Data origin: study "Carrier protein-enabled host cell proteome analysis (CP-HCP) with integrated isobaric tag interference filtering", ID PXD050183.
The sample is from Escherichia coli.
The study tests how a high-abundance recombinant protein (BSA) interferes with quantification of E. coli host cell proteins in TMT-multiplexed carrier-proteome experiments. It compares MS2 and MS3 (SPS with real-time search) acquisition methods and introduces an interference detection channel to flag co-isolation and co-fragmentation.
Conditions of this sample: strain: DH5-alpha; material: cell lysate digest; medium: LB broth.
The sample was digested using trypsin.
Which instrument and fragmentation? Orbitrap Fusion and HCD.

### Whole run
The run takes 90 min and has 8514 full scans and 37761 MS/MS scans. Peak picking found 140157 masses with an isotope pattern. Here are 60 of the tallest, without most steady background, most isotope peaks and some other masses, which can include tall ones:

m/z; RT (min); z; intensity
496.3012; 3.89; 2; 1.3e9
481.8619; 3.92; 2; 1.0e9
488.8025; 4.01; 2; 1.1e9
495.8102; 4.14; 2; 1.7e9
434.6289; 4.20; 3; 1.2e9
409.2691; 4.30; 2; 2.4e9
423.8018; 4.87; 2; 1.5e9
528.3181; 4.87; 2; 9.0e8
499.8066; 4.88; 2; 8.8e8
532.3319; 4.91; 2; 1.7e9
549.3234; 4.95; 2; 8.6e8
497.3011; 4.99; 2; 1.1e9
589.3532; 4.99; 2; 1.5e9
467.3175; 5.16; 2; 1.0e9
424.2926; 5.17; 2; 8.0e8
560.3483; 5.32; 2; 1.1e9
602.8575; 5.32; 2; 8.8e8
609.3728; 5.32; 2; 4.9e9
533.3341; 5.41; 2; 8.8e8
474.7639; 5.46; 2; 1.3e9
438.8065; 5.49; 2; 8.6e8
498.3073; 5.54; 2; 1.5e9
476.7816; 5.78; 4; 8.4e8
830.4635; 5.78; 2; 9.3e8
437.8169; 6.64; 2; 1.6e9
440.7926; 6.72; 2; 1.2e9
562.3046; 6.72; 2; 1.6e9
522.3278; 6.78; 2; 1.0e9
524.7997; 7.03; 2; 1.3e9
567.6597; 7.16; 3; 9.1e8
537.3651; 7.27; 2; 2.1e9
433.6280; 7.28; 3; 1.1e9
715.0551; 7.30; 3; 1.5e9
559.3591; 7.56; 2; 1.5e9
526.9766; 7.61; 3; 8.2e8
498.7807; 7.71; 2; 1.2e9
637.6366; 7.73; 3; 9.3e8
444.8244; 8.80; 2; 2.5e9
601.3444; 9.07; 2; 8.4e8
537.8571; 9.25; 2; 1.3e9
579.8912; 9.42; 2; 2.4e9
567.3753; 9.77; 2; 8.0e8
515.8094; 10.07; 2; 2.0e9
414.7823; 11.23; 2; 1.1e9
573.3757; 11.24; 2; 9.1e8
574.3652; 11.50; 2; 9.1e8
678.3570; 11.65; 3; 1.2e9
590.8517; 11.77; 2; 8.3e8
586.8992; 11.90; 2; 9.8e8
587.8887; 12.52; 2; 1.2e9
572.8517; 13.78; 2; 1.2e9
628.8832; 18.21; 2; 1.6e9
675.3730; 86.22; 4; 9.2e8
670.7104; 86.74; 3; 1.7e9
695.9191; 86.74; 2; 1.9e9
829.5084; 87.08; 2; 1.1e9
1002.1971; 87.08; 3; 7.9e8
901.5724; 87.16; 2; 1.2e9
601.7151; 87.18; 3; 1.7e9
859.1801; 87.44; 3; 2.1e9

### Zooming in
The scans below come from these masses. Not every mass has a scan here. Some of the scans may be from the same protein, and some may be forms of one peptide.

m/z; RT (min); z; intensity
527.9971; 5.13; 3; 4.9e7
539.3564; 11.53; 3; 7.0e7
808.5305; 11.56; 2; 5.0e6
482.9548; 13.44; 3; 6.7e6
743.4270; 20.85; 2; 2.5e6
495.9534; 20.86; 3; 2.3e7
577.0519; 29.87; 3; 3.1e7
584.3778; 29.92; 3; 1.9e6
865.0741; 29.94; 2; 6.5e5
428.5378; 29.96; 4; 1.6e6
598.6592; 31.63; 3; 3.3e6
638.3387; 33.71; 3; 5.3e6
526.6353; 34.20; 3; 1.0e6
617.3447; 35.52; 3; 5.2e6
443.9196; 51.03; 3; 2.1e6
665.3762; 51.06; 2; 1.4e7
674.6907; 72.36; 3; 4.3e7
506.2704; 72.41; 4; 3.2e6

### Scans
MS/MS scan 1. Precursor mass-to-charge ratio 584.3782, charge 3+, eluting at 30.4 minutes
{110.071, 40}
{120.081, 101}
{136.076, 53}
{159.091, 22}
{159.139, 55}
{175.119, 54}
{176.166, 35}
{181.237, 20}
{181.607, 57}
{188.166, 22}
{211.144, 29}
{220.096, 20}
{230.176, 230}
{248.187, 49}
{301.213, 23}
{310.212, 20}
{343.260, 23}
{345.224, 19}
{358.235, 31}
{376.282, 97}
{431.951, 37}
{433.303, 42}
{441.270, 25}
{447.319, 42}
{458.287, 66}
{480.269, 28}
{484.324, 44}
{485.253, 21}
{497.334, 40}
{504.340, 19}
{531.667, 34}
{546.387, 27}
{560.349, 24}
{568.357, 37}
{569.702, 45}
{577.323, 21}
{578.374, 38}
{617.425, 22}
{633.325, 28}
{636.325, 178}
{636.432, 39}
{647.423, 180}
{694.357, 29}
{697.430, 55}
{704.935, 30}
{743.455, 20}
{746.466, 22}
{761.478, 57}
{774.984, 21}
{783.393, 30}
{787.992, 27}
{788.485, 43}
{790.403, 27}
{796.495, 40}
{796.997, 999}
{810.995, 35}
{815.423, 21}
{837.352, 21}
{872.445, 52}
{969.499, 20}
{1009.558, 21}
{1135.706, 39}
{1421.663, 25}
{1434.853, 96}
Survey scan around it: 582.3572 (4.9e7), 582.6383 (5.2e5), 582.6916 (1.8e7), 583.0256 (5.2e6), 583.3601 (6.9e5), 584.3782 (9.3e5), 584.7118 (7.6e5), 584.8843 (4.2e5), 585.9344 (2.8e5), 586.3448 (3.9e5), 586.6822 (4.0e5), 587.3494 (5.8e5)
Best hit: [+229.1629]-LDGK[+229.1629]PLLTGK[+229.1629] + a sodium ion in place of a proton (+21.982 Da) (site open) (very weak, 25%)
Fragment matches:
{110.071, 40} ?
{120.081, 101} ?
{136.076, 53} ?
{159.091, 22} ?
{159.139, 55} ?
{175.119, 54} ?
{176.166, 35} ?
{181.237, 20} ?
{181.607, 57} ?
{188.166, 22} ?
{211.144, 29} ?
{220.096, 20} ?
{230.176, 230} ?
{248.187, 49} ?
{301.213, 23} ?
{310.212, 20} ?
{343.260, 23} b1
{345.224, 19} ?
{358.235, 31} ?
{376.282, 97} y1
{431.951, 37} ?
{433.303, 42} y2
{441.270, 25} ?
{447.319, 42} ?
{458.287, 66} ?
{480.269, 28} b2
{484.324, 44} ?
{485.253, 21} ?
{497.334, 40} ?
{504.340, 19} ?
{531.667, 34} ?
{546.387, 27} ?
{560.349, 24} ?
{568.357, 37} ?
{569.702, 45} ?
{577.323, 21} ?
{578.374, 38} precursor-18^3
{617.425, 22} ?
{633.325, 28} ?
{636.325, 178} ?
{636.432, 39} y8^2
{647.423, 180} y4
{694.357, 29} ?
{697.430, 55} ?
{704.935, 30} y9^2
{743.455, 20} ?
{746.466, 22} ?
{761.478, 57} ?
{774.984, 21} ?
{783.393, 30} ?
{787.992, 27} ?
{788.485, 43} ?
{790.403, 27} ?
{796.495, 40} ?
{796.997, 999} ?
{810.995, 35} ?
{815.423, 21} ?
{837.352, 21} ?
{872.445, 52} ?
{969.499, 20} ?
{1009.558, 21} ?
{1135.706, 39} ?
{1421.663, 25} ?
{1434.853, 96} ?

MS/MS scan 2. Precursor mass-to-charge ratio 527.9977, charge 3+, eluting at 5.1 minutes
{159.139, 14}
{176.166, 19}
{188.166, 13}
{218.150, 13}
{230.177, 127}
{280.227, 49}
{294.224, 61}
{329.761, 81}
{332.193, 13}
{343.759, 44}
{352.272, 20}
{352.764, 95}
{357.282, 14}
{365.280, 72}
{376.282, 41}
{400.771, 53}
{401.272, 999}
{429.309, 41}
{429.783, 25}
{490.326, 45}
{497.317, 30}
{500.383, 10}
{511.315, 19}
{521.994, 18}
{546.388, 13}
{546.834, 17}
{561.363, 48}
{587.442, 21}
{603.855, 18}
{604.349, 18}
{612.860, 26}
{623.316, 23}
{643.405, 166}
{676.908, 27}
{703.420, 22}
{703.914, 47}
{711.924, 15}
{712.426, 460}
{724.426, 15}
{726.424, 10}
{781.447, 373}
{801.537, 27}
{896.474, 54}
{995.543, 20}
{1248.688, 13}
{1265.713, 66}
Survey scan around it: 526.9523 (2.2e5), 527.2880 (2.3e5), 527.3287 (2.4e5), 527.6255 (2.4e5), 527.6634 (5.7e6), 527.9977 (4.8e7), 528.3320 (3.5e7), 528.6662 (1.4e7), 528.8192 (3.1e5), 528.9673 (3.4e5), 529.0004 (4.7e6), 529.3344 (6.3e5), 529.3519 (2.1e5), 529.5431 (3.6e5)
Best hit: [+229.1629]-K[+229.1629]VN[+0.9840]GYANK[+229.1629] (very strong, 99%)
Fragment matches:
{159.139, 14} ?
{176.166, 19} ?
{188.166, 13} ?
{218.150, 13} ?
{230.177, 127} ?
{280.227, 49} ?
{294.224, 61} b1^2
{329.761, 81} ?
{332.193, 13} ?
{343.759, 44} b2^2
{352.272, 20} ?
{352.764, 95} ?
{357.282, 14} ?
{365.280, 72} ?
{376.282, 41} y1
{400.771, 53} ?
{401.272, 999} b3^2
{429.309, 41} ?
{429.783, 25} b4^2
{490.326, 45} y2
{497.317, 30} ?
{500.383, 10} ?
{511.315, 19} b5^2
{521.994, 18} precursor-18^3
{546.388, 13} ?
{546.834, 17} b6^2
{561.363, 48} y3
{587.442, 21} b1
{603.855, 18} b7^2
{604.349, 18} ?
{612.860, 26} ?
{623.316, 23} ?
{643.405, 166} ?
{676.908, 27} ?
{703.420, 22} ?
{703.914, 47} ?
{711.924, 15} ?
{712.426, 460} ?
{724.426, 15} y4
{726.424, 10} ?
{781.447, 373} y5
{801.537, 27} b3
{896.474, 54} y6
{995.543, 20} y7
{1248.688, 13} ?
{1265.713, 66} ?

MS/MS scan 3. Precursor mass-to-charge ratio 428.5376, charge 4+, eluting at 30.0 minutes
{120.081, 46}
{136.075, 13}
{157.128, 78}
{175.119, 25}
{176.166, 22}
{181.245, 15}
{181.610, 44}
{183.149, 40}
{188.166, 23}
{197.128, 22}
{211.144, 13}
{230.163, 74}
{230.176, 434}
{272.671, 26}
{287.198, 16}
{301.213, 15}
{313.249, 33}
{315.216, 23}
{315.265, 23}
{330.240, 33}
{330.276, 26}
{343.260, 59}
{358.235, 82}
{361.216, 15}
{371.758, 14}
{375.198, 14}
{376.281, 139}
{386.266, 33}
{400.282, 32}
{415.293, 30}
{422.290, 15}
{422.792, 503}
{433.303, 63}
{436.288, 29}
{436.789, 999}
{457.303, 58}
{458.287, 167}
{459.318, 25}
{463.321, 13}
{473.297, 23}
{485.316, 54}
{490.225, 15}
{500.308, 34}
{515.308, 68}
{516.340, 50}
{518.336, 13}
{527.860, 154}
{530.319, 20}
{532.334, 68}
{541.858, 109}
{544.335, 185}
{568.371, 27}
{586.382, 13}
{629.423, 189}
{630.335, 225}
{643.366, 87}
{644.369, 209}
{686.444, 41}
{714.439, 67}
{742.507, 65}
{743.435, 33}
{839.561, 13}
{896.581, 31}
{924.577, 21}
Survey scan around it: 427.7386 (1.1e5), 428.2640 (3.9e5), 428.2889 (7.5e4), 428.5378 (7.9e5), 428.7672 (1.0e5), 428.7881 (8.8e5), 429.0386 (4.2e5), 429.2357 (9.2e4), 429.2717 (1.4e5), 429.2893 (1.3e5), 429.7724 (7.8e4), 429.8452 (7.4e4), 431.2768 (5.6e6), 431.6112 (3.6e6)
Best hit: [+229.1629]-LDGK[+229.1629]PLLT[-18.0106]GK[+229.1629] (strong, 90%)
Fragment matches:
{120.081, 46} ?
{136.075, 13} ?
{157.128, 78} ?
{175.119, 25} ?
{176.166, 22} ?
{181.245, 15} ?
{181.610, 44} ?
{183.149, 40} ?
{188.166, 23} ?
{197.128, 22} ?
{211.144, 13} ?
{230.163, 74} ?
{230.176, 434} ?
{272.671, 26} ?
{287.198, 16} ?
{301.213, 15} ?
{313.249, 33} ?
{315.216, 23} y4^2
{315.265, 23} a1
{330.240, 33} ?
{330.276, 26} ?
{343.260, 59} b1
{358.235, 82} ?
{361.216, 15} ?
{371.758, 14} y5^2
{375.198, 14} ?
{376.281, 139} y1
{386.266, 33} ?
{400.282, 32} ?
{415.293, 30} y2-18
{422.290, 15} ?
{422.792, 503} ?
{433.303, 63} y2
{436.288, 29} ?
{436.789, 999} b4^2
{457.303, 58} ?
{458.287, 167} b2
{459.318, 25} ?
{463.321, 13} ?
{473.297, 23} ?
{485.316, 54} b5^2
{490.225, 15} ?
{500.308, 34} ?
{515.308, 68} b3
{516.340, 50} y3
{518.336, 13} ?
{527.860, 154} ?
{530.319, 20} internal DGK[+229.1629]
{532.334, 68} ?
{541.858, 109} b6^2
{544.335, 185} ?
{568.371, 27} ?
{586.382, 13} ?
{629.423, 189} y4
{630.335, 225} ?
{643.366, 87} ?
{644.369, 209} ?
{686.444, 41} ?
{714.439, 67} ?
{742.507, 65} y5
{743.435, 33} ?
{839.561, 13} y6
{896.581, 31} ?
{924.577, 21} ?

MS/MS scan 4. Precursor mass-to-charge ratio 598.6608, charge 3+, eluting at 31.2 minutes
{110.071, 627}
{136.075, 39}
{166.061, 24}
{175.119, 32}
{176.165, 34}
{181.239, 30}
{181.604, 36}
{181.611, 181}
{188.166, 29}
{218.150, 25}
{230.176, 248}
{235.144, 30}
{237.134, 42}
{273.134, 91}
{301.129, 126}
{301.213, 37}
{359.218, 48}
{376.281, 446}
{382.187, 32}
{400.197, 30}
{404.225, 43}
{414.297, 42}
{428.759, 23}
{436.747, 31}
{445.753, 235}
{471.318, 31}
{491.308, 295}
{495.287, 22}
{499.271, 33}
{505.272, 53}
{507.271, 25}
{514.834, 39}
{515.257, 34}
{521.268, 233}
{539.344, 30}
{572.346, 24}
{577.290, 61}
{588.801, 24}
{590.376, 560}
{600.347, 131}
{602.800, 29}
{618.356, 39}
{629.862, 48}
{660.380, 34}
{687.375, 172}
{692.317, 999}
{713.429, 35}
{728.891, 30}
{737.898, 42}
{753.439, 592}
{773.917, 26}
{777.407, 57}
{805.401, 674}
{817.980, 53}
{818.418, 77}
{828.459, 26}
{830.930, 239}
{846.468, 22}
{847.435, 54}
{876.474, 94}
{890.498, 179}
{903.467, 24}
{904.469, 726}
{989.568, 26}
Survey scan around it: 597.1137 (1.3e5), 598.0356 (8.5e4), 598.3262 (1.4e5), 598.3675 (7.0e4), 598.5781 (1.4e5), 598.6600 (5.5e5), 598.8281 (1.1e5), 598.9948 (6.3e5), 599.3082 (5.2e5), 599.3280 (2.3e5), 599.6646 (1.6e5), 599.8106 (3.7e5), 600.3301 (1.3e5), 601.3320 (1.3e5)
Best hit: [+229.1629]-ESMDIVHYVDK[+229.1629] (very strong, 99%)
Fragment matches:
{110.071, 627} immonium H
{136.075, 39} immonium Y
{166.061, 24} ?
{175.119, 32} ?
{176.165, 34} ?
{181.239, 30} ?
{181.604, 36} ?
{181.611, 181} ?
{188.166, 29} ?
{218.150, 25} ?
{230.176, 248} ?
{235.144, 30} ?
{237.134, 42} internal VH
{273.134, 91} internal HY-28
{301.129, 126} internal HY
{301.213, 37} ?
{359.218, 48} b1
{376.281, 446} y1
{382.187, 32} ?
{400.197, 30} internal VHY
{404.225, 43} ?
{414.297, 42} ?
{428.759, 23} ?
{436.747, 31} y5-18^2
{445.753, 235} y5^2
{471.318, 31} ?
{491.308, 295} y2
{495.287, 22} y6^2
{499.271, 33} internal VHYV
{505.272, 53} ?
{507.271, 25} ?
{514.834, 39} ?
{515.257, 34} ?
{521.268, 233} b7^2
{539.344, 30} ?
{572.346, 24} ?
{577.290, 61} b3
{588.801, 24} ?
{590.376, 560} y3
{600.347, 131} ?
{602.800, 29} b8^2
{618.356, 39} ?
{629.862, 48} ?
{660.380, 34} ?
{687.375, 172} ?
{692.317, 999} b4
{713.429, 35} ?
{728.891, 30} ?
{737.898, 42} ?
{753.439, 592} y4
{773.917, 26} ?
{777.407, 57} a5
{805.401, 674} b5
{817.980, 53} ?
{818.418, 77} ?
{828.459, 26} ?
{830.930, 239} ?
{846.468, 22} ?
{847.435, 54} ?
{876.474, 94} a6
{890.498, 179} y5
{903.467, 24} ?
{904.469, 726} b6
{989.568, 26} y6

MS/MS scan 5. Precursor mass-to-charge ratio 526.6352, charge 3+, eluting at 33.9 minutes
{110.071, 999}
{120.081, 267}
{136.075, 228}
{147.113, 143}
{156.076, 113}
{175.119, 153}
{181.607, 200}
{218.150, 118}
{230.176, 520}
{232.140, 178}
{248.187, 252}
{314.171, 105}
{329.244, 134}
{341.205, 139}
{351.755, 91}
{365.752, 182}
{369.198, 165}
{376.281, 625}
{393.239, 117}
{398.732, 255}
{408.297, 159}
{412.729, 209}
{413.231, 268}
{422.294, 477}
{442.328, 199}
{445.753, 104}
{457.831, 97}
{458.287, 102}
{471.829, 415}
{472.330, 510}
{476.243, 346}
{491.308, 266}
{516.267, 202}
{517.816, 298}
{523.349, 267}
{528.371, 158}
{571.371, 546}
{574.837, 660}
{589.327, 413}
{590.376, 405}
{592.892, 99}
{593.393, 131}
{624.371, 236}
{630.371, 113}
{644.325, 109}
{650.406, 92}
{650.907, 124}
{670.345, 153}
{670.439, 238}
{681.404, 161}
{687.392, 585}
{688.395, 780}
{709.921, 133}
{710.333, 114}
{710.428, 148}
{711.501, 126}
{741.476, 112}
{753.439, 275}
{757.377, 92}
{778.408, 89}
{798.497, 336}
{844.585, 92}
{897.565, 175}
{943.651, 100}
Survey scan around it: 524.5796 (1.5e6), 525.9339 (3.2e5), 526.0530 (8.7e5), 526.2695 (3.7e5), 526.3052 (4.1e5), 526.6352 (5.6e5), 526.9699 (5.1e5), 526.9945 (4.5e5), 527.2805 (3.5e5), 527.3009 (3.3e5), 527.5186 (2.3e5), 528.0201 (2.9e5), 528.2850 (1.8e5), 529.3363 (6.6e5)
Against scan 4, this peptide measures about 216.08 Da lighter. Shared peaks include scan 4's y1, y2, y3, y4 and y5^2. Moved by the same mass, divided by the ion's charge: that scan's b4 to 476.24 (b2 here), b5 to 589.33 (b3 here), b6 to 688.40 (b4 here), b7^2 to 413.23 (b5^2 here).
Best hit: [+229.1629]-MDIVHYVDK[+229.1629] (very strong, 99%)
Fragment matches:
{110.071, 999} immonium H
{120.081, 267} ?
{136.075, 228} immonium Y
{147.113, 143} ?
{156.076, 113} ?
{175.119, 153} ?
{181.607, 200} ?
{218.150, 118} ?
{230.176, 520} ?
{232.140, 178} ?
{248.187, 252} ?
{314.171, 105} ?
{329.244, 134} ?
{341.205, 139} ?
{351.755, 91} ?
{365.752, 182} ?
{369.198, 165} ?
{376.281, 625} y1
{393.239, 117} ?
{398.732, 255} ?
{408.297, 159} ?
{412.729, 209} ?
{413.231, 268} b5^2
{422.294, 477} ?
{442.328, 199} ?
{445.753, 104} y5^2
{457.831, 97} ?
{458.287, 102} ?
{471.829, 415} ?
{472.330, 510} ?
{476.243, 346} b2
{491.308, 266} y2
{516.267, 202} ?
{517.816, 298} ?
{523.349, 267} ?
{528.371, 158} ?
{571.371, 546} ?
{574.837, 660} ?
{589.327, 413} b3
{590.376, 405} y3
{592.892, 99} ?
{593.393, 131} ?
{624.371, 236} ?
{630.371, 113} ?
{644.325, 109} ?
{650.406, 92} ?
{650.907, 124} ?
{670.345, 153} ?
{670.439, 238} ?
{681.404, 161} ?
{687.392, 585} ?
{688.395, 780} b4
{709.921, 133} ?
{710.333, 114} ?
{710.428, 148} ?
{711.501, 126} ?
{741.476, 112} ?
{753.439, 275} y4
{757.377, 92} ?
{778.408, 89} ?
{798.497, 336} ?
{844.585, 92} ?
{897.565, 175} ?
{943.651, 100} ?

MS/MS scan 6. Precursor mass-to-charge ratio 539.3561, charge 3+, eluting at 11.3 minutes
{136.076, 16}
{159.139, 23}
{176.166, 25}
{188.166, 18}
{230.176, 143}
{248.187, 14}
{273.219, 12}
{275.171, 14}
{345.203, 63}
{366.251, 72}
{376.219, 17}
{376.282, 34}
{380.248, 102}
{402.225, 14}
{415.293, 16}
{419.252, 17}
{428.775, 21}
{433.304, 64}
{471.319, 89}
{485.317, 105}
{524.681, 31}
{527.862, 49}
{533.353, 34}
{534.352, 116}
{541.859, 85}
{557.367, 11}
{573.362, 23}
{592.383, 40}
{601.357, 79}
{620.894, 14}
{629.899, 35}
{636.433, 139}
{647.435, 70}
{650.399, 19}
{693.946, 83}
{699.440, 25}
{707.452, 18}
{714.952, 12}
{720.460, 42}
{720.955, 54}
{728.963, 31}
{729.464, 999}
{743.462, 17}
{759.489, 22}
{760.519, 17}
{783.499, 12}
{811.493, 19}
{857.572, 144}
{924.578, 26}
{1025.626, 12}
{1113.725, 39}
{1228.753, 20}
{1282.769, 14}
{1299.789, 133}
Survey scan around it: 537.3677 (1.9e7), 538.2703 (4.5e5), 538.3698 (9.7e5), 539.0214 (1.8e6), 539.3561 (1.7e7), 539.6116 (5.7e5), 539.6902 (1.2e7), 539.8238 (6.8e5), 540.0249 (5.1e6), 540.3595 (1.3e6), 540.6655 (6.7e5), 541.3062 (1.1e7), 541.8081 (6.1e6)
Relative to scan 3, this peptide measures about 95.07 Da lighter. Recurring here: scan 3's y1 and y2. Shifted by that mass: that scan's y4 to 534.35 (y3 here), y5 to 647.44 (y4 here).
Best hit: [+229.1629]-DGK[+229.1629]PLLTGK[+229.1629] (very strong, 99%)
Fragment matches:
{136.076, 16} ?
{159.139, 23} ?
{176.166, 25} ?
{188.166, 18} ?
{230.176, 143} ?
{248.187, 14} ?
{273.219, 12} ?
{275.171, 14} ?
{345.203, 63} b1
{366.251, 72} ?
{376.219, 17} ?
{376.282, 34} y1
{380.248, 102} b3^2
{402.225, 14} b2
{415.293, 16} y2-18
{419.252, 17} ?
{428.775, 21} b4^2
{433.304, 64} y2
{471.319, 89} ?
{485.317, 105} b5^2
{524.681, 31} ?
{527.862, 49} ?
{533.353, 34} precursor-18^3
{534.352, 116} y3
{541.859, 85} b6^2
{557.367, 11} ?
{573.362, 23} ?
{592.383, 40} b7^2
{601.357, 79} ?
{620.894, 14} b8^2
{629.899, 35} ?
{636.433, 139} y8^2
{647.435, 70} y4
{650.399, 19} ?
{693.946, 83} ?
{699.440, 25} ?
{707.452, 18} ?
{714.952, 12} ?
{720.460, 42} ?
{720.955, 54} ?
{728.963, 31} ?
{729.464, 999} ?
{743.462, 17} ?
{759.489, 22} b3
{760.519, 17} y5
{783.499, 12} ?
{811.493, 19} ?
{857.572, 144} y6
{924.578, 26} ?
{1025.626, 12} ?
{1113.725, 39} ?
{1228.753, 20} ?
{1282.769, 14} ?
{1299.789, 133} ?

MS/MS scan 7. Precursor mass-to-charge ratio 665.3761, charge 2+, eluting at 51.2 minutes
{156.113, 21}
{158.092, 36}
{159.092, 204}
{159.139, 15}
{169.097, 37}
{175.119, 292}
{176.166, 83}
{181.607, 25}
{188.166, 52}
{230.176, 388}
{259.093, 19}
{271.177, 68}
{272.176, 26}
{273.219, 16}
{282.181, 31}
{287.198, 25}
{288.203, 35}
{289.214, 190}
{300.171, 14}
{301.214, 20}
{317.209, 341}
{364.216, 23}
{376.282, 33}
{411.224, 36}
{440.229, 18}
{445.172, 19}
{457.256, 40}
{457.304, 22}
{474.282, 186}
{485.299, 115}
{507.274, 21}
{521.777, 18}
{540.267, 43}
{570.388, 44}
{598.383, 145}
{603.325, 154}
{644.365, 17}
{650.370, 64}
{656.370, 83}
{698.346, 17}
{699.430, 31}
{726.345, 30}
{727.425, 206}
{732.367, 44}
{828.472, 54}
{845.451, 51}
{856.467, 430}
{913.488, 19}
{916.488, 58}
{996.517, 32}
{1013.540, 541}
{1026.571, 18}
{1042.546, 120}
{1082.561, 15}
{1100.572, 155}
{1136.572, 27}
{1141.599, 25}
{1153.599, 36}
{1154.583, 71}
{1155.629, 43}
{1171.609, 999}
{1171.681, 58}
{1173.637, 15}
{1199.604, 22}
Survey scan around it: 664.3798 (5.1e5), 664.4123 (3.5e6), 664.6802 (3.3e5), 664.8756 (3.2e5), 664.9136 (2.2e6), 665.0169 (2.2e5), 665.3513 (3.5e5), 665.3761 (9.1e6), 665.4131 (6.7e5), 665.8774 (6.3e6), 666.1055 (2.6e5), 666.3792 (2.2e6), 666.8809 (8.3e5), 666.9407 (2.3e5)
Best hit: [+229.1629]-SPAIEEWLR (very strong, 99%)
Fragment matches:
{156.113, 21} ?
{158.092, 36} y1-17
{159.092, 204} immonium W
{159.139, 15} ?
{169.097, 37} internal PA
{175.119, 292} y1
{176.166, 83} ?
{181.607, 25} ?
{188.166, 52} ?
{230.176, 388} ?
{259.093, 19} internal EE
{271.177, 68} y2-17
{272.176, 26} internal WL-28
{273.219, 16} ?
{282.181, 31} internal PAI
{287.198, 25} ?
{288.203, 35} y2
{289.214, 190} ?
{300.171, 14} internal WL
{301.214, 20} ?
{317.209, 341} ?
{364.216, 23} ?
{376.282, 33} ?
{411.224, 36} internal PAIE
{440.229, 18} ?
{445.172, 19} internal EEW
{457.256, 40} y3-17
{457.304, 22} ?
{474.282, 186} y3
{485.299, 115} ?
{507.274, 21} y8^2
{521.777, 18} ?
{540.267, 43} internal PAIEE
{570.388, 44} ?
{598.383, 145} b4
{603.325, 154} y4
{644.365, 17} ?
{650.370, 64} ?
{656.370, 83} precursor-18^2
{698.346, 17} ?
{699.430, 31} ?
{726.345, 30} internal PAIEEW
{727.425, 206} b5
{732.367, 44} y5
{828.472, 54} a6
{845.451, 51} y6
{856.467, 430} b6
{913.488, 19} ?
{916.488, 58} y7
{996.517, 32} y8-17
{1013.540, 541} y8
{1026.571, 18} ?
{1042.546, 120} b7
{1082.561, 15} ?
{1100.572, 155} ?
{1136.572, 27} ?
{1141.599, 25} ?
{1153.599, 36} ?
{1154.583, 71} ?
{1155.629, 43} b8
{1171.609, 999} ?
{1171.681, 58} ?
{1173.637, 15} ?
{1199.604, 22} ?

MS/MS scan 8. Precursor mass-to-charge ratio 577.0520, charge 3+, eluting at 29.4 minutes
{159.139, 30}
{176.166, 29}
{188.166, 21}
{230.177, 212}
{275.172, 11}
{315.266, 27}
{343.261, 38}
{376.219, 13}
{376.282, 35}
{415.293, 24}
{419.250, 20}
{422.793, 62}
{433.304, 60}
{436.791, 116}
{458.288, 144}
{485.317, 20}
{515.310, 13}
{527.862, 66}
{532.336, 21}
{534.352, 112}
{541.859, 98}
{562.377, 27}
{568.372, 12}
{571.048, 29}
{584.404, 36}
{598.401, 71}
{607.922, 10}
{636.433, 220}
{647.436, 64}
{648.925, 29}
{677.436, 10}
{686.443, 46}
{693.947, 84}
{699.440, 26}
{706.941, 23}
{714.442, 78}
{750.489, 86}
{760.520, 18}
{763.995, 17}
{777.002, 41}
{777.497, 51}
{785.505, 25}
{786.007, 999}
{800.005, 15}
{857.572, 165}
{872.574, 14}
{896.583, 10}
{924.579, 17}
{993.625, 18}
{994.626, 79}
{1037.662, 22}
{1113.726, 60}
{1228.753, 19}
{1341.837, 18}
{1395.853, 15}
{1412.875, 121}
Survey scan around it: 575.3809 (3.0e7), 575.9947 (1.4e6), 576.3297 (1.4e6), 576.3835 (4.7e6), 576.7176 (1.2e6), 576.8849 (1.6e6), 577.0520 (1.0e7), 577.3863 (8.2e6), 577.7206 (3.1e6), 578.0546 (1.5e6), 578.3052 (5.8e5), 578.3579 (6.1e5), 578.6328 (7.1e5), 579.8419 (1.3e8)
Relative to scan 3, the neutral mass is about 18.01 Da heavier. Recurring here: that scan's b1, b2, b3, b4^2, b5^2, b6^2, y1 and y2. Shifted by that mass: scan 3's y3 to 534.35, y4 to 647.44, y5 to 760.52, y6 to 857.57.
Best hit: [+229.1629]-LDGK[+229.1629]PLLTGK[+229.1629] (very strong, 99%)
Fragment matches:
{159.139, 30} ?
{176.166, 29} ?
{188.166, 21} ?
{230.177, 212} ?
{275.172, 11} ?
{315.266, 27} a1
{343.261, 38} b1
{376.219, 13} ?
{376.282, 35} y1
{415.293, 24} y2-18
{419.250, 20} ?
{422.793, 62} ?
{433.304, 60} y2
{436.791, 116} b4^2
{458.288, 144} b2
{485.317, 20} b5^2
{515.310, 13} b3
{527.862, 66} ?
{532.336, 21} ?
{534.352, 112} y3
{541.859, 98} b6^2
{562.377, 27} ?
{568.372, 12} ?
{571.048, 29} precursor-18^3
{584.404, 36} ?
{598.401, 71} b7^2
{607.922, 10} y7^2
{636.433, 220} y8^2
{647.436, 64} y4
{648.925, 29} b8^2
{677.436, 10} b9^2
{686.443, 46} ?
{693.947, 84} y9^2
{699.440, 26} ?
{706.941, 23} ?
{714.442, 78} ?
{750.489, 86} ?
{760.520, 18} y5
{763.995, 17} ?
{777.002, 41} ?
{777.497, 51} ?
{785.505, 25} ?
{786.007, 999} ?
{800.005, 15} ?
{857.572, 165} y6
{872.574, 14} b4
{896.583, 10} ?
{924.579, 17} ?
{993.625, 18} ?
{994.626, 79} ?
{1037.662, 22} ?
{1113.726, 60} ?
{1228.753, 19} ?
{1341.837, 18} ?
{1395.853, 15} ?
{1412.875, 121} ?

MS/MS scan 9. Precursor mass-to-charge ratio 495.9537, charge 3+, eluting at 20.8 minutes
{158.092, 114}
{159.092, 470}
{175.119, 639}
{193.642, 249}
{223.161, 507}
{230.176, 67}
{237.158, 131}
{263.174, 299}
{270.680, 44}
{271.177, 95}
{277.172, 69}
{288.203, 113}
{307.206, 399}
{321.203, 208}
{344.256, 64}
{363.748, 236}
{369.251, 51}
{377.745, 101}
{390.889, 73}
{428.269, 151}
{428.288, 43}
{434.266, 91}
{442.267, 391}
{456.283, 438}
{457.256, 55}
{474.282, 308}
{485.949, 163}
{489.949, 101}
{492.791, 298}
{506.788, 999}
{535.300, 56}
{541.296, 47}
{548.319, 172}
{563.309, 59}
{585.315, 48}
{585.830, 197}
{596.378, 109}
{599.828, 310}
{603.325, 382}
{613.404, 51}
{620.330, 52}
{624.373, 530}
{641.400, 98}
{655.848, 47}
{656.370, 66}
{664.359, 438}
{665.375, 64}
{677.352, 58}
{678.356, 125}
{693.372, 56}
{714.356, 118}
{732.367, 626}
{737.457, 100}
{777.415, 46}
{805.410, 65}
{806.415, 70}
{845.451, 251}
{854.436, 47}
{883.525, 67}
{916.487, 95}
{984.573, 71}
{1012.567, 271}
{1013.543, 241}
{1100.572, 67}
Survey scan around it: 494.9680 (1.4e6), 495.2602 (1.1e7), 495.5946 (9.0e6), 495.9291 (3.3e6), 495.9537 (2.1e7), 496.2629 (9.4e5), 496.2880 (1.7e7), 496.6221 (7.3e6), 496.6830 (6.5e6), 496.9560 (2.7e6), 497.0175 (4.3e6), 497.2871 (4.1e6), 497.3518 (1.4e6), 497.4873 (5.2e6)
Against scan 7, the neutral mass is about 156.10 Da heavier. The peaks in common include that scan's y1, y2, y3, y4, y5, y6, y7 and y8. Moved by the same mass: that scan's b5 to 883.53 (b6 here), b6 to 1012.57 (b7 here).
Best hit: [+229.1629]-RSPAIEEWLR (very strong, 99%)
Fragment matches:
{158.092, 114} y1-17
{159.092, 470} immonium W
{175.119, 639} y1
{193.642, 249} b1^2
{223.161, 507} ?
{230.176, 67} ?
{237.158, 131} b2^2
{263.174, 299} ?
{270.680, 44} ?
{271.177, 95} y2-17
{277.172, 69} b3-17^2
{288.203, 113} y2
{307.206, 399} ?
{321.203, 208} b4^2
{344.256, 64} ?
{363.748, 236} ?
{369.251, 51} ?
{377.745, 101} b5^2
{390.889, 73} ?
{428.269, 151} ?
{428.288, 43} ?
{434.266, 91} ?
{442.267, 391} b6^2
{456.283, 438} b2-17
{457.256, 55} y3-17
{474.282, 308} y3
{485.949, 163} ?
{489.949, 101} precursor-18^3
{492.791, 298} ?
{506.788, 999} b7^2
{535.300, 56} ?
{541.296, 47} ?
{548.319, 172} ?
{563.309, 59} ?
{585.315, 48} y4-18
{585.830, 197} ?
{596.378, 109} ?
{599.828, 310} b8^2
{603.325, 382} y4
{613.404, 51} a4
{620.330, 52} ?
{624.373, 530} b4-17
{641.400, 98} b4
{655.848, 47} ?
{656.370, 66} b9^2
{664.359, 438} ?
{665.375, 64} ?
{677.352, 58} ?
{678.356, 125} ?
{693.372, 56} ?
{714.356, 118} y5-18
{732.367, 626} y5
{737.457, 100} b5-17
{777.415, 46} ?
{805.410, 65} ?
{806.415, 70} ?
{845.451, 251} y6
{854.436, 47} ?
{883.525, 67} b6
{916.487, 95} y7
{984.573, 71} a7
{1012.567, 271} b7
{1013.543, 241} y8
{1100.572, 67} y9

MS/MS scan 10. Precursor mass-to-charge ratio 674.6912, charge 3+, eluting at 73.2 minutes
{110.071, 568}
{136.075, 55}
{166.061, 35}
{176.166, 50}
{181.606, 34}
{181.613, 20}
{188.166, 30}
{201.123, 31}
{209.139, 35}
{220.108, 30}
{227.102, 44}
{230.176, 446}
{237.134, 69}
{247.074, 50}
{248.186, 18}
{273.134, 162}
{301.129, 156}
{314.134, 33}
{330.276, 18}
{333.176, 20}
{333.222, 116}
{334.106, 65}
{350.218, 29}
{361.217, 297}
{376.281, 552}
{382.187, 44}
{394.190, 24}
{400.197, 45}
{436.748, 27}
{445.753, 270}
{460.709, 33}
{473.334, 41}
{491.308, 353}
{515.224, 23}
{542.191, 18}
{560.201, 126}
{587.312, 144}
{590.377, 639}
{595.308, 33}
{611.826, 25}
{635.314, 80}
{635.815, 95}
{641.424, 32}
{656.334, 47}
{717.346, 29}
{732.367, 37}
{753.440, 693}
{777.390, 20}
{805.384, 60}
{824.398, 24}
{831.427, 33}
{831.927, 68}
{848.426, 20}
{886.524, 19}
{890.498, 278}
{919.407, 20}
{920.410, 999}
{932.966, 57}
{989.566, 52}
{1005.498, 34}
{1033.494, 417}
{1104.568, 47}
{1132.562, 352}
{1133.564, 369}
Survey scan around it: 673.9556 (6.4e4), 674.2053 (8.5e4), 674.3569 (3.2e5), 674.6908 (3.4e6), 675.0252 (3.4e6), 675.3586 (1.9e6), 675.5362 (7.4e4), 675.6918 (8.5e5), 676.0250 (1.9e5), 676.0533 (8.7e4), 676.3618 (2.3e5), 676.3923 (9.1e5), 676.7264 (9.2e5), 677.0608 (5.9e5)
Against scan 4, this peptide measures about 228.09 Da heavier. Recurring here: that scan's y1, y2, y3, y4, y5, y5^2 and y6. Shifted by that mass: scan 4's b1 to 587.31 (b3 here), b3 to 805.38 (b5 here), b4 to 920.41 (b6 here), b5 to 1033.49 (b7 here), b6 to 1132.56 (b8 here).
Best hit: [+229.1629]-MPESMDIVHYVDK[+229.1629] (very strong, 99%)
Fragment matches:
{110.071, 568} immonium H
{136.075, 55} immonium Y
{166.061, 35} ?
{176.166, 50} ?
{181.606, 34} ?
{181.613, 20} ?
{188.166, 30} ?
{201.123, 31} ?
{209.139, 35} internal VH-28
{220.108, 30} ?
{227.102, 44} internal PE
{230.176, 446} ?
{237.134, 69} internal VH
{247.074, 50} internal MD
{248.186, 18} ?
{273.134, 162} internal HY-28
{301.129, 156} internal HY
{314.134, 33} internal PES
{330.276, 18} ?
{333.176, 20} ?
{333.222, 116} a1
{334.106, 65} internal SMD
{350.218, 29} internal IVH
{361.217, 297} b1
{376.281, 552} y1
{382.187, 44} ?
{394.190, 24} ?
{400.197, 45} internal VHY
{436.748, 27} y5-18^2
{445.753, 270} y5^2
{460.709, 33} ?
{473.334, 41} ?
{491.308, 353} y2
{515.224, 23} internal HYVD
{542.191, 18} ?
{560.201, 126} internal PESMD
{587.312, 144} b3
{590.377, 639} y3
{595.308, 33} ?
{611.826, 25} ?
{635.314, 80} b9^2
{635.815, 95} b9^2 iso1
{641.424, 32} ?
{656.334, 47} b4-18
{717.346, 29} ?
{732.367, 37} ?
{753.440, 693} y4
{777.390, 20} a5
{805.384, 60} b5
{824.398, 24} ?
{831.427, 33} y12^2
{831.927, 68} ?
{848.426, 20} ?
{886.524, 19} ?
{890.498, 278} y5
{919.407, 20} ?
{920.410, 999} b6
{932.966, 57} ?
{989.566, 52} y6
{1005.498, 34} a7
{1033.494, 417} b7
{1104.568, 47} a8
{1132.562, 352} b8
{1133.564, 369} b8 iso1

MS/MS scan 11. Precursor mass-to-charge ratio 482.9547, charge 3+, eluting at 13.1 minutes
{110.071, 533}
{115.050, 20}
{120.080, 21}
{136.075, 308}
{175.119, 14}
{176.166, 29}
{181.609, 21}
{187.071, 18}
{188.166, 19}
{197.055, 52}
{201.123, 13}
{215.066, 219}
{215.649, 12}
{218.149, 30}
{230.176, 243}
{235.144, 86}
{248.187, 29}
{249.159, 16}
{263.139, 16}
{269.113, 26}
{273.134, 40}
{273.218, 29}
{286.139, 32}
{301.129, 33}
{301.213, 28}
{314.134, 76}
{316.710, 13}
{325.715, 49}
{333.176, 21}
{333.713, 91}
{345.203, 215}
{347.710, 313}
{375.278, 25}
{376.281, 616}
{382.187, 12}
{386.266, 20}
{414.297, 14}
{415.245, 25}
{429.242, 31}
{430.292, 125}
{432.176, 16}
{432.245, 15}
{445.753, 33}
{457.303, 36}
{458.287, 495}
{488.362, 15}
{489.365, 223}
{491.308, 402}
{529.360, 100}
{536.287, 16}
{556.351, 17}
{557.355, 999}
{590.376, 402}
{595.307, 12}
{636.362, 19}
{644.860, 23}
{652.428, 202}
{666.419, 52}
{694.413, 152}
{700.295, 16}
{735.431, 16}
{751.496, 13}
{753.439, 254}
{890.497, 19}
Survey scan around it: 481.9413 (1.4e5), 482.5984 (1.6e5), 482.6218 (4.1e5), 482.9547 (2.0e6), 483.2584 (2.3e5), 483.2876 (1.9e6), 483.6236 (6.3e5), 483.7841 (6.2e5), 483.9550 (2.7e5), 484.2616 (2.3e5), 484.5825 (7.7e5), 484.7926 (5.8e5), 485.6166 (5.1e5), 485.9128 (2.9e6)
Against scan 5, the neutral mass is about 131.04 Da lighter. Recurring here: scan 5's y1, y2, y3, y4 and y5^2. Moved by the same mass, divided by the ion's charge: that scan's b2 to 345.20 (b1 here), b3 to 458.29 (b2 here), b4 to 557.36 (b3 here), b5^2 to 347.71 (b4^2 here).
Best hit: [+229.1629]-DIVHYVDK[+229.1629] (very strong, 99%)
Fragment matches:
{110.071, 533} immonium H
{115.050, 20} ?
{120.080, 21} ?
{136.075, 308} immonium Y
{175.119, 14} ?
{176.166, 29} ?
{181.609, 21} ?
{187.071, 18} ?
{188.166, 19} ?
{197.055, 52} ?
{201.123, 13} ?
{215.066, 219} ?
{215.649, 12} ?
{218.149, 30} ?
{230.176, 243} ?
{235.144, 86} internal YV-28
{248.187, 29} ?
{249.159, 16} ?
{263.139, 16} internal YV
{269.113, 26} ?
{273.134, 40} internal HY-28
{273.218, 29} ?
{286.139, 32} ?
{301.129, 33} internal HY
{301.213, 28} ?
{314.134, 76} ?
{316.710, 13} ?
{325.715, 49} ?
{333.176, 21} ?
{333.713, 91} ?
{345.203, 215} b1
{347.710, 313} b4^2
{375.278, 25} ?
{376.281, 616} y1
{382.187, 12} ?
{386.266, 20} ?
{414.297, 14} ?
{415.245, 25} ?
{429.242, 31} b5^2
{430.292, 125} a2
{432.176, 16} ?
{432.245, 15} ?
{445.753, 33} y5^2
{457.303, 36} ?
{458.287, 495} b2
{488.362, 15} ?
{489.365, 223} ?
{491.308, 402} y2
{529.360, 100} a3
{536.287, 16} b7^2
{556.351, 17} ?
{557.355, 999} b3
{590.376, 402} y3
{595.307, 12} ?
{636.362, 19} ?
{644.860, 23} ?
{652.428, 202} ?
{666.419, 52} a4
{694.413, 152} b4
{700.295, 16} ?
{735.431, 16} y4-18
{751.496, 13} ?
{753.439, 254} y4
{890.497, 19} y5

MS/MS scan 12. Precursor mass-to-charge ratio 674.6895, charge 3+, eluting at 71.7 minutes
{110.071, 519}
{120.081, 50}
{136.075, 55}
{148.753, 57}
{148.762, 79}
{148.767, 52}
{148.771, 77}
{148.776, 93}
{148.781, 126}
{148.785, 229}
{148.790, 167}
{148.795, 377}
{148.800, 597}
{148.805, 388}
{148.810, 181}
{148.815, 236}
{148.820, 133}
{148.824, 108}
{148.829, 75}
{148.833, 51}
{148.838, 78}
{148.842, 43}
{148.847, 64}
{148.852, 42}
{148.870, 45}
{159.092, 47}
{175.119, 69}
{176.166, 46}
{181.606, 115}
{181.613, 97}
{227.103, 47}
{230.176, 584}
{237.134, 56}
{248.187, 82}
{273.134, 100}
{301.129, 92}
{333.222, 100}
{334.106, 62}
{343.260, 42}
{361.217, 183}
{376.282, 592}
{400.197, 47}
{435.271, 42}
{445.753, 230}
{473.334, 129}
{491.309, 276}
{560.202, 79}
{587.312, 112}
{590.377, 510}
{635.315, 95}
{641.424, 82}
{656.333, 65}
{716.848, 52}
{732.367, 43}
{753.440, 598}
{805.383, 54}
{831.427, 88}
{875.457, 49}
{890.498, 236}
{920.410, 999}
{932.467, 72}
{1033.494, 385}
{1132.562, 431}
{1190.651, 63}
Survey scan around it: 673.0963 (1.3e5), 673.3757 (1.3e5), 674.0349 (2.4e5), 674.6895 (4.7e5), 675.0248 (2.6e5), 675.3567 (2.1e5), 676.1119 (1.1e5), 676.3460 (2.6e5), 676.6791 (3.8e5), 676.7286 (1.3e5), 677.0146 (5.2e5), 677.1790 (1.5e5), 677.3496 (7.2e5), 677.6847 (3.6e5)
Same precursor as scan 10, but 2 min earlier. The peaks in common include that scan's b9^2, y1, y2, y3, y4, y5, y5^2 and y12^2.
Best hit: [+229.1629]-MPESMDIVHYVDK[+229.1629] (very strong, 99%)
Fragment matches:
{110.071, 519} immonium H
{120.081, 50} ?
{136.075, 55} immonium Y
{148.753, 57} ?
{148.762, 79} ?
{148.767, 52} ?
{148.771, 77} ?
{148.776, 93} ?
{148.781, 126} ?
{148.785, 229} ?
{148.790, 167} ?
{148.795, 377} ?
{148.800, 597} ?
{148.805, 388} ?
{148.810, 181} ?
{148.815, 236} ?
{148.820, 133} ?
{148.824, 108} ?
{148.829, 75} ?
{148.833, 51} ?
{148.838, 78} ?
{148.842, 43} ?
{148.847, 64} ?
{148.852, 42} ?
{148.870, 45} ?
{159.092, 47} ?
{175.119, 69} ?
{176.166, 46} ?
{181.606, 115} ?
{181.613, 97} ?
{227.103, 47} internal PE
{230.176, 584} ?
{237.134, 56} internal VH
{248.187, 82} ?
{273.134, 100} internal HY-28
{301.129, 92} internal HY
{333.222, 100} a1
{334.106, 62} internal SMD
{343.260, 42} ?
{361.217, 183} b1
{376.282, 592} y1
{400.197, 47} internal VHY
{435.271, 42} ?
{445.753, 230} y5^2
{473.334, 129} ?
{491.309, 276} y2
{560.202, 79} internal PESMD
{587.312, 112} b3
{590.377, 510} y3
{635.315, 95} b9^2
{641.424, 82} ?
{656.333, 65} b4-18
{716.848, 52} b10^2
{732.367, 43} ?
{753.440, 598} y4
{805.383, 54} b5
{831.427, 88} y12^2
{875.457, 49} ?
{890.498, 236} y5
{920.410, 999} b6
{932.467, 72} ?
{1033.494, 385} b7
{1132.562, 431} b8
{1190.651, 63} ?

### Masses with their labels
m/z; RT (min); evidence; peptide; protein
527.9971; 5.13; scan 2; [+229.1629]-K[+229.1629]VN[+0.9840]GYANK[+229.1629]; grxB
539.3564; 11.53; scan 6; [+229.1629]-DGK[+229.1629]PLLTGK[+229.1629]; grxB
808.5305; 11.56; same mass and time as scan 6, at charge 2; [+229.1629]-DGK[+229.1629]PLLTGK[+229.1629]; grxB
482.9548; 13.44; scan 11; [+229.1629]-DIVHYVDK[+229.1629]; grxB
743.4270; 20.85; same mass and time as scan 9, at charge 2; [+229.1629]-RSPAIEEWLR; grxB
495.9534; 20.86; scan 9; [+229.1629]-RSPAIEEWLR; grxB
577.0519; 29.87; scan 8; [+229.1629]-LDGK[+229.1629]PLLTGK[+229.1629]; grxB
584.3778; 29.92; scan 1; [+229.1629]-LDGK[+229.1629]PLLTGK[+229.1629] plus a sodium ion in place of a proton (+21.982 Da), site not determined (only a guess); grxB, if the peptide is right
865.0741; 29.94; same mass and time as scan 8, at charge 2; [+229.1629]-LDGK[+229.1629]PLLTGK[+229.1629]; grxB
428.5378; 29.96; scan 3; [+229.1629]-LDGK[+229.1629]PLLT[-18.0106]GK[+229.1629]; grxB
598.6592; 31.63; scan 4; [+229.1629]-ESMDIVHYVDK[+229.1629]; grxB
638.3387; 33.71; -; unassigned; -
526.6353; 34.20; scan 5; [+229.1629]-MDIVHYVDK[+229.1629]; grxB
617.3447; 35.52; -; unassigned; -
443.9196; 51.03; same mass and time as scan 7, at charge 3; [+229.1629]-SPAIEEWLR; grxB
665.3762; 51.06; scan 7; [+229.1629]-SPAIEEWLR; grxB
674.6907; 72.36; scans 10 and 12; [+229.1629]-MPESMDIVHYVDK[+229.1629]; grxB
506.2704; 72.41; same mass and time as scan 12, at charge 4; [+229.1629]-MPESMDIVHYVDK[+229.1629]; grxB

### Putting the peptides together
- Scans 2, 3, 4, 5, 6, 7, 8, 9, 10, 11 and 12: 9 peptides of Glutaredoxin 2 (grxB, P0AC61). These scans cover residues 59-99 of its 215 residues. Scan 1 may belong here too.